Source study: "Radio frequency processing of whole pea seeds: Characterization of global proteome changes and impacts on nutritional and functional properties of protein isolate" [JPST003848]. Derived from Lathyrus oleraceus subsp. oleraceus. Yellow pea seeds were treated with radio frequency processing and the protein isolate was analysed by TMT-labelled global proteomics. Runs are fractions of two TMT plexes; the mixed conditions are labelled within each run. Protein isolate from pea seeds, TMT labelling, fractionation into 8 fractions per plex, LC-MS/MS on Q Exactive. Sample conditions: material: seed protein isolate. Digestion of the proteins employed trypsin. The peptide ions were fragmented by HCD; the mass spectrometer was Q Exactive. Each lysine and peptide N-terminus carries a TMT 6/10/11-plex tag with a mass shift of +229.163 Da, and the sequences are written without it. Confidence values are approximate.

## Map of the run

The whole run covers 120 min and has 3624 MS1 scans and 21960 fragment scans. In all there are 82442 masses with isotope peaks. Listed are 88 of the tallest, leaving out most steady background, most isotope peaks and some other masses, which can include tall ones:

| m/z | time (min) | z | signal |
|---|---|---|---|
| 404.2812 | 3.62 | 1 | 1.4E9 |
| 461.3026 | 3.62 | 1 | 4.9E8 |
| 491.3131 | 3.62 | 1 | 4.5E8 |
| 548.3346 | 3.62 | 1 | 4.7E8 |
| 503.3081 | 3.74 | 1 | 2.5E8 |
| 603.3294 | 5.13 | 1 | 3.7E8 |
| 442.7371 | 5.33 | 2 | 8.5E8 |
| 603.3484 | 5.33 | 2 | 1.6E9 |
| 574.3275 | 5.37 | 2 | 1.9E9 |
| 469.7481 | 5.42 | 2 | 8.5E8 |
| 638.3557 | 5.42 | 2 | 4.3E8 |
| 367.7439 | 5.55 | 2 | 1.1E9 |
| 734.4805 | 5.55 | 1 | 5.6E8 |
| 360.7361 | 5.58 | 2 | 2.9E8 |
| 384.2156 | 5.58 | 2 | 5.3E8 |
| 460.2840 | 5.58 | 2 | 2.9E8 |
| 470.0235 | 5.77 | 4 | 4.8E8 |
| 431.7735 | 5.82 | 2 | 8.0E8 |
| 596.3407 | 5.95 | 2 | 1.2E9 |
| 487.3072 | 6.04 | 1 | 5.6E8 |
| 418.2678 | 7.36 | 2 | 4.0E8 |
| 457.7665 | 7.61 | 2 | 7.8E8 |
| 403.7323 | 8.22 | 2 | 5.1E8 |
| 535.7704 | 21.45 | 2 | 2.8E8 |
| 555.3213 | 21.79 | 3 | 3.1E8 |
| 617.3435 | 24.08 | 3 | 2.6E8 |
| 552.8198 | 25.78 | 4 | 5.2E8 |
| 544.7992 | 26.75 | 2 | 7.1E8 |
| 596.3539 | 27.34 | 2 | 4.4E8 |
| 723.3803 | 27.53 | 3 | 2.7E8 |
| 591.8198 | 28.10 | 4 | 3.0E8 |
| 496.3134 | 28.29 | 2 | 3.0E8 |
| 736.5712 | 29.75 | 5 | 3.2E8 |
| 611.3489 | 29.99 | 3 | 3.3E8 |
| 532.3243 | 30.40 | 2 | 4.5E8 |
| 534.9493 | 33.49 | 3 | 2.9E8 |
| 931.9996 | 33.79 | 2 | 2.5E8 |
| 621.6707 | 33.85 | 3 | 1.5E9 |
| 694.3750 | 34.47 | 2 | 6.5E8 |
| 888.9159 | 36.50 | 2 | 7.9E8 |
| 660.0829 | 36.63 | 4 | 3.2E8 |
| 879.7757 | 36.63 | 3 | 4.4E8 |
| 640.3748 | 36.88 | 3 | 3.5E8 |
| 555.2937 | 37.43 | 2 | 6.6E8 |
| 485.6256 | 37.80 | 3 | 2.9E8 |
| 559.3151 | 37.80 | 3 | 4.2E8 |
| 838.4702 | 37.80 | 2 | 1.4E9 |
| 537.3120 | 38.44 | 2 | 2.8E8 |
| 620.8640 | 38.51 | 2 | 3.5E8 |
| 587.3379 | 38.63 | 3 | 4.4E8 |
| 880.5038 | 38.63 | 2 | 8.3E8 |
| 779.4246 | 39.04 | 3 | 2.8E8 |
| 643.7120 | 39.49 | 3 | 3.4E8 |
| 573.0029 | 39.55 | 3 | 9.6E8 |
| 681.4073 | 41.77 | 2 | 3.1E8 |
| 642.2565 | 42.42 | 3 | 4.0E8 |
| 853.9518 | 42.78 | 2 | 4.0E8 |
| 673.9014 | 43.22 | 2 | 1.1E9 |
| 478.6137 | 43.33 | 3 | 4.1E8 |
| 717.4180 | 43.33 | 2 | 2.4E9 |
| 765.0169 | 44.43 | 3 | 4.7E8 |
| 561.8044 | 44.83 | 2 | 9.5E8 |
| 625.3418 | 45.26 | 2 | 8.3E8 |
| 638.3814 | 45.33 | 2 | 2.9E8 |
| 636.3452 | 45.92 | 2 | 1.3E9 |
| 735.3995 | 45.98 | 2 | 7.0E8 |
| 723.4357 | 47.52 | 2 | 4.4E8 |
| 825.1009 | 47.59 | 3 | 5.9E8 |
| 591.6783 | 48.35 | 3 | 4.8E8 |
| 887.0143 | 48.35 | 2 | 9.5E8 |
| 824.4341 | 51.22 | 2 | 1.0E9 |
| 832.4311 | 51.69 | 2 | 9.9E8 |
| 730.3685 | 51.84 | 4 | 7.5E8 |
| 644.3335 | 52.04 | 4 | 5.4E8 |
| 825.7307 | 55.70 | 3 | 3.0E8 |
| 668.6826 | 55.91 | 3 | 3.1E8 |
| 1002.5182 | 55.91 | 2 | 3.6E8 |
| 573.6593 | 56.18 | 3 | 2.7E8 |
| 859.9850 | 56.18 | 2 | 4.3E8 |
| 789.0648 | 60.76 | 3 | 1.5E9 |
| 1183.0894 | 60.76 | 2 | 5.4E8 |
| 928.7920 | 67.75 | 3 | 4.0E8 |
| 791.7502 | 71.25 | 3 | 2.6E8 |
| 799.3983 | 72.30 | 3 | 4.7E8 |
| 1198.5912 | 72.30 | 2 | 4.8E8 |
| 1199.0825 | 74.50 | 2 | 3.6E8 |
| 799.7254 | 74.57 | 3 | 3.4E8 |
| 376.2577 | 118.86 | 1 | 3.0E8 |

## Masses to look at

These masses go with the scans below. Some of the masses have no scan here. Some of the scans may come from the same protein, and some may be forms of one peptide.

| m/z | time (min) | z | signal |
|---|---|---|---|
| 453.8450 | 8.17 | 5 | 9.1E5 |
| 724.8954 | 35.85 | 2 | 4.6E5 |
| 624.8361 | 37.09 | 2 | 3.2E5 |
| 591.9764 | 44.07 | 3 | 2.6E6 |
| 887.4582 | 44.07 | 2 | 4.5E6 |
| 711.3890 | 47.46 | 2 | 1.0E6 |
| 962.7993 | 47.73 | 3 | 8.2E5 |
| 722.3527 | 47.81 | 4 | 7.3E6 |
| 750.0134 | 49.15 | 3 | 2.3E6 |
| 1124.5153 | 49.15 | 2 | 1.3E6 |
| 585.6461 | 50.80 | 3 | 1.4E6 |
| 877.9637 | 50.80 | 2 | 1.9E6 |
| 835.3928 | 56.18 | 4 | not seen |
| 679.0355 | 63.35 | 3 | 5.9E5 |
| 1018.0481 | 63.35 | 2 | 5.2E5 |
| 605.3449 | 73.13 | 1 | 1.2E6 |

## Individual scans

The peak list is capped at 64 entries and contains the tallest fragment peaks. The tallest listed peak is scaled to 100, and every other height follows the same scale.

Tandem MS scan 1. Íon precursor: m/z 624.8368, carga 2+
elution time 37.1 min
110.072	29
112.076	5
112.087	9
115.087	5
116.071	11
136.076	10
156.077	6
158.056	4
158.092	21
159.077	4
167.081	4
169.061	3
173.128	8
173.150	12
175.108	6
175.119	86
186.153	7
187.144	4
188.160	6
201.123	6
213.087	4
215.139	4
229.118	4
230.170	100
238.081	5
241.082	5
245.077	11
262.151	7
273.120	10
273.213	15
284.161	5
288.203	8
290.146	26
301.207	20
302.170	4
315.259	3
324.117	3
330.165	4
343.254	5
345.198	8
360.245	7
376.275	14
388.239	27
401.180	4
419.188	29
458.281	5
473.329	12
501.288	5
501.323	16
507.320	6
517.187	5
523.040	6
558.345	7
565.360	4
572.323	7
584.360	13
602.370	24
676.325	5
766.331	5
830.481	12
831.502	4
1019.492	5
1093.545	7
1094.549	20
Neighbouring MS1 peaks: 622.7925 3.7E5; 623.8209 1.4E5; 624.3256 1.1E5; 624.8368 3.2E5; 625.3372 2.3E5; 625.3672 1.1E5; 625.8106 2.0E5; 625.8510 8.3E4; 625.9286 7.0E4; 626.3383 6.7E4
Candidates, best first:
1. ASITIDEDR: 95%
Source protein: HECT-type E3 ubiquitin transferase (KIW84_022051, A0A9D4YBI5)
Interpreted peaks: [(175.119, "y1 +R"), (290.146, "y2 +D"), (419.188, "y3 +E"), (301.207, "b1 +A"), (388.239, "b2 +S"), (501.323, "b3 +I"), (602.370, "b4 +T"), (830.481, "b6 +ID"), (158.092, "y1-NH3"), (273.120, "y2-NH3"), (401.180, "y3-H2O"), (517.187, "y4-NH3"), (584.360, "b4-H2O"), (273.213, "a1"), (360.245, "a2"), (473.329, "a3"), (173.128, "int SI-CO"), (187.144, "int IT-CO"), (201.123, "int SI"), (215.139, "int IT"), (229.118, "int ID"), (245.077, "int DE"), (284.161, "int SIT-H2O"), (302.170, "int SIT"), (330.165, "int TID"), (112.087, "Imm-R-NH3"), (230.170, "tag ion")]

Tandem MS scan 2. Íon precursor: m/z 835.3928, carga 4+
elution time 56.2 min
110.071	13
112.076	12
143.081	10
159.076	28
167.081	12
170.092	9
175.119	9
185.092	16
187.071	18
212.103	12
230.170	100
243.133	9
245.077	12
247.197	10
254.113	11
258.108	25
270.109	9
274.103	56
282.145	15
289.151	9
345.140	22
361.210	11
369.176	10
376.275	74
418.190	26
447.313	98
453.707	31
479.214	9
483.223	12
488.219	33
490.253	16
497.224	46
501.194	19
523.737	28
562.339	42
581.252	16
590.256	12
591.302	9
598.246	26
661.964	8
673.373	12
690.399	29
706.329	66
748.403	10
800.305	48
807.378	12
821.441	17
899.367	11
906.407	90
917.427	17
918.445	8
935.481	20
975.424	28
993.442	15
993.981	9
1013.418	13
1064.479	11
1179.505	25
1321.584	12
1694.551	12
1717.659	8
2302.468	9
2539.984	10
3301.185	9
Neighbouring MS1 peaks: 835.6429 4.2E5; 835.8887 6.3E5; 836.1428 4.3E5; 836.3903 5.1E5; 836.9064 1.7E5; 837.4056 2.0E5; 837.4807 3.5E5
Candidates, best first:
1. METDEASADAAALPPSSNDSDVNMQDAK: 99%
Source protein: Heat shock 70 kDa protein 14 (KIW84_058227, A0A9D4X5D0)
Interpreted peaks: [(376.275, "y1 +K"), (447.313, "y2 +A"), (562.339, "y3 +D"), (690.399, "y4 +Q"), (821.441, "y5 +M"), (935.481, "y6 +N"), (917.427, "y15++"), (361.210, "b1 +M"), (490.253, "b2 +E"), (591.302, "b3 +T"), (706.329, "b4 +D"), (906.407, "b6 +EA"), (993.442, "b7 +S"), (1064.479, "b8 +A"), (1179.505, "b9 +D"), (1321.584, "b11 +AA"), (673.373, "y4-NH3"), (975.424, "b7-H2O"), (143.081, "int AA"), (159.076, "int AS"), (167.081, "int PS-H2O"), (185.092, "int PS"), (187.071, "int AD"), (245.077, "int DE"), (258.108, "int ADA"), (274.103, "int SAD"), (282.145, "int PPS"), (345.140, "int ASAD"), (369.176, "int PPSS"), (483.223, "int PPSSN"), (501.194, "int PSSND"), (598.246, "int PPSSND"), (230.170, "tag ion")]

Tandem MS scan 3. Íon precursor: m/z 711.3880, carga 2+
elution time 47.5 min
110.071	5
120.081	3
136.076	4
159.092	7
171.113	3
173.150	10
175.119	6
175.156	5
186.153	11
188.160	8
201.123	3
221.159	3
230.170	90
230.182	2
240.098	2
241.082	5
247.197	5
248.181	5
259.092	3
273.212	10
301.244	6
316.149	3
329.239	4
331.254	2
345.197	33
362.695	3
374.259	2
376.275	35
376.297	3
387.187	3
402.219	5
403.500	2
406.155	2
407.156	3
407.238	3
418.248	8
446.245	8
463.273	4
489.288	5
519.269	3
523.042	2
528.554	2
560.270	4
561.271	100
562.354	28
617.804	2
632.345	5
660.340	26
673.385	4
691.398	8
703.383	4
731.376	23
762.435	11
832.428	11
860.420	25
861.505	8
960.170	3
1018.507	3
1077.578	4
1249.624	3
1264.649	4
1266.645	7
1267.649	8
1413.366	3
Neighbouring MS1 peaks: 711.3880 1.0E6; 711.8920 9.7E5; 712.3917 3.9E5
Candidates, best first:
1. DTDVAEWK: 99%
Source protein: Leucine aminopeptidase 1 (KIW84_010593, A0A9D4YLM9)
Interpreted peaks: [(376.275, "y1 +K"), (562.354, "y2 +W"), (691.398, "y3 +E"), (762.435, "y4 +A"), (861.505, "y5 +V"), (1077.578, "y7 +TD"), (345.197, "b1 +D"), (446.245, "b2 +T"), (561.271, "b3 +D"), (660.340, "b4 +V"), (731.376, "b5 +A"), (860.420, "b6 +E"), (673.385, "y3-H2O"), (418.248, "a2"), (632.345, "a4"), (703.383, "a5"), (832.428, "a6"), (171.113, "int VA"), (316.149, "int TDV"), (387.187, "int TDVA"), (159.092, "Imm-W"), (230.170, "tag ion")]

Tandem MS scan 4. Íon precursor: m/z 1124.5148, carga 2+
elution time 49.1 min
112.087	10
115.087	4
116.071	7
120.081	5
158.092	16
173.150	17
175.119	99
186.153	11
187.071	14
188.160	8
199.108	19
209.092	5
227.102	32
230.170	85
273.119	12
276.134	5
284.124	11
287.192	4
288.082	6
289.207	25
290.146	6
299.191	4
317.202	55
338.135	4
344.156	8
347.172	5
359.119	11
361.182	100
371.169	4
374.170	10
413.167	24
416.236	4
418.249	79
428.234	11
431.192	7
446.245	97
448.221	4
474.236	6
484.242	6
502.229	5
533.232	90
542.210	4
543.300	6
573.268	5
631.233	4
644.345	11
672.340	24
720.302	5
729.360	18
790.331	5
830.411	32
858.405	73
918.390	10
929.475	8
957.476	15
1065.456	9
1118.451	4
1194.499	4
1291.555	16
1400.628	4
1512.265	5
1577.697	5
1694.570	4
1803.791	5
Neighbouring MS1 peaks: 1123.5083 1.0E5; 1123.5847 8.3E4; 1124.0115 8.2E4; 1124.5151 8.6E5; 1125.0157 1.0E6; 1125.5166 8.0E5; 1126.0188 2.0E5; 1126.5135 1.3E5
Candidates, best first:
1. SEPEGEVPEFGAAADGDADR: 99%
Source protein: Phosphoglucomutase, cytoplasmic (PGM1, Q9SM60)
Interpreted peaks: [(175.119, "y1 +R"), (290.146, "y2 +D"), (361.182, "y3 +A"), (533.232, "y5 +GD"), (790.331, "y8 +AAD"), (918.390, "y10 +GA"), (1065.456, "y11 +F"), (1194.499, "y12 +E"), (1291.555, "y13 +P"), (317.202, "b1 +S"), (446.245, "b2 +E"), (543.300, "b3 +P"), (672.340, "b4 +E"), (729.360, "b5 +G"), (858.405, "b6 +E"), (957.476, "b7 +V"), (158.092, "y1-NH3"), (273.119, "y2-NH3"), (344.156, "y3-NH3"), (631.233, "y6-NH3"), (428.234, "b2-H2O"), (289.207, "a1"), (418.249, "a2"), (644.345, "a4"), (830.411, "a6"), (929.475, "a7"), (187.071, "int EG"), (199.108, "int EP-CO"), (209.092, "int EP-H2O"), (227.102, "int EP"), (276.134, "int FGA"), (284.124, "int PEG"), (288.082, "int DGD"), (347.172, "int FGAA"), (359.119, "int ADGD"), (374.170, "int PEF"), (413.167, "int EPEG"), (431.192, "int PEFG"), (502.229, "int PEFGA"), (573.268, "int PEFGAA"), (112.087, "Imm-R-NH3"), (120.081, "Imm-F"), (230.170, "tag ion")]

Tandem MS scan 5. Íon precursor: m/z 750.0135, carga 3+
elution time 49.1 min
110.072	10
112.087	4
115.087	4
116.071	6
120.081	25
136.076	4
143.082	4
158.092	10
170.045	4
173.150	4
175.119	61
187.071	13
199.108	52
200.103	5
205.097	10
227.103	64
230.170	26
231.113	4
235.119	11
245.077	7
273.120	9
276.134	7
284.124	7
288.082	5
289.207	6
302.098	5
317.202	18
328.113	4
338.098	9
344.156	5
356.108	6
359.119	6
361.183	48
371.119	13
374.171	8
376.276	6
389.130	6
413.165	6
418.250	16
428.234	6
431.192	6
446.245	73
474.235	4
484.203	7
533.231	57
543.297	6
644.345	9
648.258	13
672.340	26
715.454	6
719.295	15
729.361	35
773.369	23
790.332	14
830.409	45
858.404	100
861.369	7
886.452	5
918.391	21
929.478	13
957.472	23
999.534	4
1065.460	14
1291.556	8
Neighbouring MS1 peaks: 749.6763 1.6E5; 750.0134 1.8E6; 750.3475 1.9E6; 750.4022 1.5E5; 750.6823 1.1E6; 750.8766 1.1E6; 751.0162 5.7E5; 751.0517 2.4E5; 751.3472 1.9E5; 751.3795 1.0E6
Same neutral mass as scan 4, at another charge and at about the same time. Recurring here: that scan's b7, y1, y3, y5, y8, y10, y11 and y13.
Candidates, best first:
1. SEPEGEVPEFGAAADGDADR: 99%
Source protein: Phosphoglucomutase, cytoplasmic (PGM1, Q9SM60)
Interpreted peaks: [(175.119, "y1 +R"), (361.183, "y3 +AD"), (533.231, "y5 +GD"), (648.258, "y6 +D"), (719.295, "y7 +A"), (790.332, "y8 +A"), (861.369, "y9 +A"), (431.192, "y9++"), (918.391, "y10 +G"), (1065.460, "y11 +F"), (1291.556, "y13 +PE"), (317.202, "b1 +S"), (446.245, "b2 +E"), (543.297, "b3 +P"), (672.340, "b4 +E"), (729.361, "b5 +G"), (858.404, "b6 +E"), (957.472, "b7 +V"), (158.092, "y1-NH3"), (273.120, "y2-NH3"), (344.156, "y3-NH3"), (428.234, "b2-H2O"), (289.207, "a1"), (418.250, "a2"), (644.345, "a4"), (830.409, "a6"), (929.478, "a7"), (115.087, "int AA-CO"), (143.082, "int AA"), (187.071, "int EG"), (199.108, "int EP-CO"), (200.103, "int GAA"), (205.097, "int FG"), (227.103, "int EP"), (276.134, "int FGA"), (284.124, "int PEG"), (288.082, "int DGD"), (302.098, "int DAD"), (359.119, "int ADGD"), (374.171, "int PEF"), (413.165, "int EPEG"), (112.087, "Imm-R-NH3"), (120.081, "Imm-F"), (230.170, "tag ion")]

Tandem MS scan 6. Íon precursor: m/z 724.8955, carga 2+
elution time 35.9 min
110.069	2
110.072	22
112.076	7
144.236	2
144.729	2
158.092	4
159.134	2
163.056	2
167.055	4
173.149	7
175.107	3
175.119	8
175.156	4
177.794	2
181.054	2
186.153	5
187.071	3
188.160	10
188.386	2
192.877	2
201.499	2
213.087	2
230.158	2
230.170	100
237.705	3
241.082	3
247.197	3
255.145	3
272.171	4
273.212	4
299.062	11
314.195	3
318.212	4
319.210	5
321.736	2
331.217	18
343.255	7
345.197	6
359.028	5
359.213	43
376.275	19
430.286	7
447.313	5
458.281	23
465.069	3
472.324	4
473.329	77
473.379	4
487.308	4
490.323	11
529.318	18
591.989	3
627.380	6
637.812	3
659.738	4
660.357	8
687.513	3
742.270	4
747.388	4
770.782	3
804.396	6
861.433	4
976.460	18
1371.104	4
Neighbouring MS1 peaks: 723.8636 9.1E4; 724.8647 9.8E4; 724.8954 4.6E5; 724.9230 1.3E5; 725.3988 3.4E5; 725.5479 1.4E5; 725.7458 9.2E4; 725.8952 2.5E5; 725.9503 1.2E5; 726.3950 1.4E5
Candidates, best first:
1. EVAMSNDPK: 99%
Source protein: Heat shock 70 kDa protein 14 (KIW84_058227, A0A9D4X5D0)
Interpreted peaks: [(376.275, "y1 +K"), (473.329, "y2 +P"), (359.213, "b1 +E"), (458.281, "b2 +V"), (529.318, "b3 +A"), (660.357, "b4 +M"), (747.388, "b5 +S"), (861.433, "b6 +N"), (976.460, "b7 +D"), (331.217, "a1"), (430.286, "a2"), (213.087, "int DP"), (230.170, "tag ion")]

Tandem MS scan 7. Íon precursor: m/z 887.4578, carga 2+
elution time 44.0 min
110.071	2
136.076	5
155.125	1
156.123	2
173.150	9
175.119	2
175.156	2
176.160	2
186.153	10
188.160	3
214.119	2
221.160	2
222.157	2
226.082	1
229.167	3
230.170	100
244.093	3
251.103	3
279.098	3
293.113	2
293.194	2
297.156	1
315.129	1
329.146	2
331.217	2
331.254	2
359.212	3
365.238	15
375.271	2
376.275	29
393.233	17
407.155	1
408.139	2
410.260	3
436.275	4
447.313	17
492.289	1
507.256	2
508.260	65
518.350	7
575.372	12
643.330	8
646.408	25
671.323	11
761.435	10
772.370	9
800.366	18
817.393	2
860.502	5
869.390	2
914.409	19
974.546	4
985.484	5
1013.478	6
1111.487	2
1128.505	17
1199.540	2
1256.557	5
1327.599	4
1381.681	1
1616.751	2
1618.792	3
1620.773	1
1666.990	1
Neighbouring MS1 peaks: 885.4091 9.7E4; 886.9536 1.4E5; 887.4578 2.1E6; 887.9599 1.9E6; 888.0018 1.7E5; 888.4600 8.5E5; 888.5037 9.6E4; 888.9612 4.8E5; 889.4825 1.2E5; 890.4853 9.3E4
Candidates, best first:
1. YDYENVDAGAAK: 99%
Source protein: Phosphoglucomutase, cytoplasmic (PGM1, Q9SM60)
Interpreted peaks: [(376.275, "y1 +K"), (447.313, "y2 +A"), (518.350, "y3 +A"), (575.372, "y4 +G"), (646.408, "y5 +A"), (761.435, "y6 +D"), (860.502, "y7 +V"), (974.546, "y8 +N"), (1381.681, "y11 +DYE"), (393.233, "b1 +Y"), (508.260, "b2 +D"), (671.323, "b3 +Y"), (800.366, "b4 +E"), (914.409, "b5 +N"), (1013.478, "b6 +V"), (1128.505, "b7 +D"), (1199.540, "b8 +A"), (1256.557, "b9 +G"), (1327.599, "b10 +A"), (1111.487, "b7-NH3"), (365.238, "a1"), (643.330, "a3"), (772.370, "a4"), (985.484, "a6"), (214.119, "int NV"), (226.082, "int EN-H2O"), (244.093, "int EN"), (251.103, "int DY-CO"), (279.098, "int DY"), (293.113, "int YE"), (315.129, "int DAGA"), (329.146, "int NVD"), (407.155, "int YEN"), (408.139, "int DYE"), (136.076, "Imm-Y"), (230.170, "tag ion")]

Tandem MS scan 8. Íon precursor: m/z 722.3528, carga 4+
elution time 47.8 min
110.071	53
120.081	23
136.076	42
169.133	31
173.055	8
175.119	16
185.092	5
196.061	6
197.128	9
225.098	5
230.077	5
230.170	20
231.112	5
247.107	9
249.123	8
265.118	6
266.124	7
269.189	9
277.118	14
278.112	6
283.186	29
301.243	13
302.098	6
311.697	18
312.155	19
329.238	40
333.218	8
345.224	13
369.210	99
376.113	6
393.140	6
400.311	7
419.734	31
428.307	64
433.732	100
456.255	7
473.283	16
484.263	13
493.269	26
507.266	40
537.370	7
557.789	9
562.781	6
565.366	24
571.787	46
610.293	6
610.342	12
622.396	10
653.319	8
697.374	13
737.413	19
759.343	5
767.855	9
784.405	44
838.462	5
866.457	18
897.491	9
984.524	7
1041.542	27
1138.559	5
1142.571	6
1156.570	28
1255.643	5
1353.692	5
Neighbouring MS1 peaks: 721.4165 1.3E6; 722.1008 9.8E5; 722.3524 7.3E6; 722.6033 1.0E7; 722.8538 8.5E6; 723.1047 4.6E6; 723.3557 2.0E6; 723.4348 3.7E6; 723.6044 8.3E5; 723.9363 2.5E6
Candidates, best first:
1. VVHGDEFEYNDPVDGSISSHQGIR: 99%
Source protein: Phosphoglucomutase, cytoplasmic (PGM1, Q9SM60)
Interpreted peaks: [(175.119, "y1 +R"), (345.224, "y3 +GI"), (473.283, "y4 +Q"), (610.342, "y5 +H"), (697.374, "y6 +S"), (784.405, "y7 +S"), (897.491, "y8 +I"), (984.524, "y9 +S"), (1041.542, "y10 +G"), (1156.570, "y11 +D"), (1255.643, "y12 +V"), (329.238, "b1 +V"), (428.307, "b2 +V"), (565.366, "b3 +H"), (283.186, "b3++"), (311.697, "b4++ +G"), (737.413, "b5 +D"), (369.210, "b5++"), (866.457, "b6 +E"), (433.732, "b6++"), (507.266, "b7++ +F"), (1142.571, "b8 +E"), (571.787, "b8++"), (653.319, "b9++ +Y"), (767.855, "b11++ +ND"), (456.255, "y4-NH3"), (1138.559, "y11-H2O"), (562.781, "b8-H2O++"), (759.343, "b11-NH3++"), (301.243, "a1"), (400.311, "a2"), (537.370, "a3"), (838.462, "a6"), (169.133, "int PV-CO"), (173.055, "int GD"), (197.128, "int PV"), (225.098, "int SH"), (230.077, "int ND"), (249.123, "int EF-CO"), (266.124, "int HQ"), (277.118, "int EF"), (278.112, "int YN"), (302.098, "int GDE"), (312.155, "int DPV"), (393.140, "int YND"), (110.071, "Imm-H"), (120.081, "Imm-F"), (136.076, "Imm-Y"), (230.170, "tag ion")]

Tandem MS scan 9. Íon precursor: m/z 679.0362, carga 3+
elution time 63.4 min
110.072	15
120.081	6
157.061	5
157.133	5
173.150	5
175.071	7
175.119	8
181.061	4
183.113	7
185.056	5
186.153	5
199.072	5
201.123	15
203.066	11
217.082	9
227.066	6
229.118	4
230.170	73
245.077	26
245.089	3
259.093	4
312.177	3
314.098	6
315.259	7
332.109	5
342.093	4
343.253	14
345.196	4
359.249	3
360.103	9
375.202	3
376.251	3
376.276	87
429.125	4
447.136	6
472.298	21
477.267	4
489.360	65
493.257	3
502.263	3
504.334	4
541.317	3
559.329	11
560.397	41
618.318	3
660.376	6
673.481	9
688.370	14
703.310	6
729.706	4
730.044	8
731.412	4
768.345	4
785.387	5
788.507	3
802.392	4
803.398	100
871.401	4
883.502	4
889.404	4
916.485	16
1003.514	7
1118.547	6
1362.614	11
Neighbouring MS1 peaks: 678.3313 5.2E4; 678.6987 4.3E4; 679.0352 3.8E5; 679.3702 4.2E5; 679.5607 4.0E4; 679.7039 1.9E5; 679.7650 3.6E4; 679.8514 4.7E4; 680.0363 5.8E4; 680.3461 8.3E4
Candidates, best first:
1. IESEDLSDEDLALK: 99%
Source protein: 26S proteasome non-ATPase regulatory subunit 2 homolog (KIW84_073756, A0A9D4VQC8)
Interpreted peaks: [(376.276, "y1 +K"), (489.360, "y2 +L"), (560.397, "y3 +A"), (673.481, "y4 +L"), (788.507, "y5 +D"), (343.253, "b1 +I"), (472.298, "b2 +E"), (559.329, "b3 +S"), (688.370, "b4 +E"), (803.398, "b5 +D"), (916.485, "b6 +L"), (1003.514, "b7 +S"), (1118.547, "b8 +D"), (1362.614, "b10 +ED"), (359.249, "y1-NH3"), (541.317, "b3-H2O"), (785.387, "b5-H2O"), (315.259, "a1"), (660.376, "a4"), (175.071, "int SD-CO"), (183.113, "int LS-H2O"), (185.056, "int SD-H2O"), (199.072, "int ES-H2O"), (201.123, "int LS"), (203.066, "int SD"), (217.082, "int ES"), (227.066, "int ED-H2O"), (229.118, "int DL"), (245.077, "int ED"), (314.098, "int SED-H2O"), (332.109, "int SED"), (342.093, "int DED-H2O"), (360.103, "int DED"), (447.136, "int SDED"), (230.170, "tag ion")]

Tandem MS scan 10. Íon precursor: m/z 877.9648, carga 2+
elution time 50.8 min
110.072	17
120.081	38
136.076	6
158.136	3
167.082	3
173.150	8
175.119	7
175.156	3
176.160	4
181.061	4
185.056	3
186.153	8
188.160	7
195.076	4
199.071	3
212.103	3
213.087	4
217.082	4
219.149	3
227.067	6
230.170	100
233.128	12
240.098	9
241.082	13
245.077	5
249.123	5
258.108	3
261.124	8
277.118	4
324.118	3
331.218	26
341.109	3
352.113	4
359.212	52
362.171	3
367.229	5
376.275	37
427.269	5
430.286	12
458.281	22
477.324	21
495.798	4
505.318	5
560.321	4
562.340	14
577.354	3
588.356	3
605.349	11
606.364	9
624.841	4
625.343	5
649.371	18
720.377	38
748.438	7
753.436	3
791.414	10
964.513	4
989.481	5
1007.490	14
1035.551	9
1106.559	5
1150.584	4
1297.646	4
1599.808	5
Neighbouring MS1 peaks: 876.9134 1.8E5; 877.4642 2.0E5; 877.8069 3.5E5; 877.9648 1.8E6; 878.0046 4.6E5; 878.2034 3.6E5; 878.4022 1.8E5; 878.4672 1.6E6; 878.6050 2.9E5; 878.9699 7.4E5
Candidates, best first:
1. EVFDASEVSGEK: 99%
Source protein: Leucine aminopeptidase 1 (KIW84_010593, A0A9D4YLM9)
Interpreted peaks: [(376.275, "y1 +K"), (505.318, "y2 +E"), (562.340, "y3 +G"), (649.371, "y4 +S"), (748.438, "y5 +V"), (964.513, "y7 +SE"), (1035.551, "y8 +A"), (1150.584, "y9 +D"), (1297.646, "y10 +F"), (359.212, "b1 +E"), (458.281, "b2 +V"), (605.349, "b3 +F"), (720.377, "b4 +D"), (791.414, "b5 +A"), (1007.490, "b7 +SE"), (1106.559, "b8 +V"), (989.481, "b7-H2O"), (331.218, "a1"), (430.286, "a2"), (577.354, "a3"), (199.071, "int SE-H2O"), (217.082, "int SE"), (362.171, "int VFD"), (120.081, "Imm-F"), (230.170, "tag ion")]

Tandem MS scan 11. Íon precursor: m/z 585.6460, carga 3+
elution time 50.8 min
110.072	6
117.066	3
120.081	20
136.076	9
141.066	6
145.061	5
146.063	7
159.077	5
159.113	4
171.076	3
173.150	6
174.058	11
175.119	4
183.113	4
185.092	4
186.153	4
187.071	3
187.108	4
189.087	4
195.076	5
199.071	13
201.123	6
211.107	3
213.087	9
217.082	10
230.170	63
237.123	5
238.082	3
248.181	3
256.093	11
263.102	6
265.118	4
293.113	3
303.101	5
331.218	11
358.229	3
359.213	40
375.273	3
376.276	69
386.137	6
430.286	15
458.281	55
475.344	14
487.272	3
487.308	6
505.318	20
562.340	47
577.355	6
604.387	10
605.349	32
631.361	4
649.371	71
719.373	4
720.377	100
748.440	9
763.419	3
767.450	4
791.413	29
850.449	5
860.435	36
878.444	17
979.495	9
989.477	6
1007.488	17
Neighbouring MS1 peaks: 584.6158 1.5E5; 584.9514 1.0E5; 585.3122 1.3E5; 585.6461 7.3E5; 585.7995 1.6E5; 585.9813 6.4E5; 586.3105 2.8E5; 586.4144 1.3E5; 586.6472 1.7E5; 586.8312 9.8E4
Same neutral mass as scan 10, in a different charge state and at about the same time. Shared peaks include scan 10's b4, b5, b7, y1, y2, y3, y4 and y5.
Candidates, best first:
1. EVFDASEVSGEK: 99%
Source protein: Leucine aminopeptidase 1 (KIW84_010593, A0A9D4YLM9)
Interpreted peaks: [(376.276, "y1 +K"), (505.318, "y2 +E"), (562.340, "y3 +G"), (649.371, "y4 +S"), (748.440, "y5 +V"), (359.213, "b1 +E"), (458.281, "b2 +V"), (605.349, "b3 +F"), (720.377, "b4 +D"), (791.413, "b5 +A"), (878.444, "b6 +S"), (1007.488, "b7 +E"), (487.308, "y2-H2O"), (631.361, "y4-H2O"), (860.435, "b6-H2O"), (989.477, "b7-H2O"), (331.218, "a1"), (430.286, "a2"), (577.355, "a3"), (763.419, "a5"), (850.449, "a6"), (979.495, "a7"), (117.066, "int SG-CO"), (141.066, "int AS-H2O"), (145.061, "int SG"), (159.077, "int AS"), (159.113, "int VS-CO"), (187.071, "int DA"), (187.108, "int VS"), (189.087, "int SE-CO"), (199.071, "int SE-H2O"), (217.082, "int SE"), (263.102, "int FD"), (120.081, "Imm-F"), (230.170, "tag ion")]

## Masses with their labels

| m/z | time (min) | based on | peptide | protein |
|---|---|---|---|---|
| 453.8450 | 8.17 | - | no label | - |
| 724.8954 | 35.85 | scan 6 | EVAMSNDPK | Heat shock 70 kDa protein 14 (A0A9D4X5D0) |
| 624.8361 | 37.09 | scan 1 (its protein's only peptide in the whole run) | ASITIDEDR | HECT-type E3 ubiquitin transferase (A0A9D4YBI5) (rests on one peptide) |
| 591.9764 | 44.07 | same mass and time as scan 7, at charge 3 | YDYENVDAGAAK | PGM1 |
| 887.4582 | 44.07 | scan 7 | YDYENVDAGAAK | PGM1 |
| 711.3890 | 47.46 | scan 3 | DTDVAEWK | Leucine aminopeptidase 1 (A0A9D4YLM9) |
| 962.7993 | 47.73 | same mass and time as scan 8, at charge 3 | VVHGDEFEYNDPVDGSISSHQGIR | PGM1 |
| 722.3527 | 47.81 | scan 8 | VVHGDEFEYNDPVDGSISSHQGIR | PGM1 |
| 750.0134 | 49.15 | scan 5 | SEPEGEVPEFGAAADGDADR | PGM1 |
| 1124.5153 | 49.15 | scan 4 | SEPEGEVPEFGAAADGDADR | PGM1 |
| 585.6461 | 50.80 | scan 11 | EVFDASEVSGEK | Leucine aminopeptidase 1 (A0A9D4YLM9) |
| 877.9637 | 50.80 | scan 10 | EVFDASEVSGEK | Leucine aminopeptidase 1 (A0A9D4YLM9) |
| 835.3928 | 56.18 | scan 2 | METDEASADAAALPPSSNDSDVNMQDAK | Heat shock 70 kDa protein 14 (A0A9D4X5D0) |
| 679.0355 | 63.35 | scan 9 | IESEDLSDEDLALK | 26S proteasome non-ATPase regulatory subunit 2 homolog (A0A9D4VQC8) |
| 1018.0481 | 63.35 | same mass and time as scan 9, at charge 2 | IESEDLSDEDLALK | 26S proteasome non-ATPase regulatory subunit 2 homolog (A0A9D4VQC8) |
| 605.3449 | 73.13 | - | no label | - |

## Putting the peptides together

- Scans 2 and 6: 2 peptides of Heat shock 70 kDa protein 14 (KIW84_058227, A0A9D4X5D0). These scans cover residues 520-547 and 719-727 of its 865 residues.
- Scans 3, 10 and 11: 2 peptides of Leucine aminopeptidase 1 (KIW84_010593, A0A9D4YLM9). These scans cover residues 76-83 and 478-489 of its 571 residues.
- Scans 4, 5, 7 and 8: 3 peptides of Phosphoglucomutase, cytoplasmic (PGM1, Q9SM60). These scans cover residues 286-305, 447-458 and 488-511 of its 582 residues.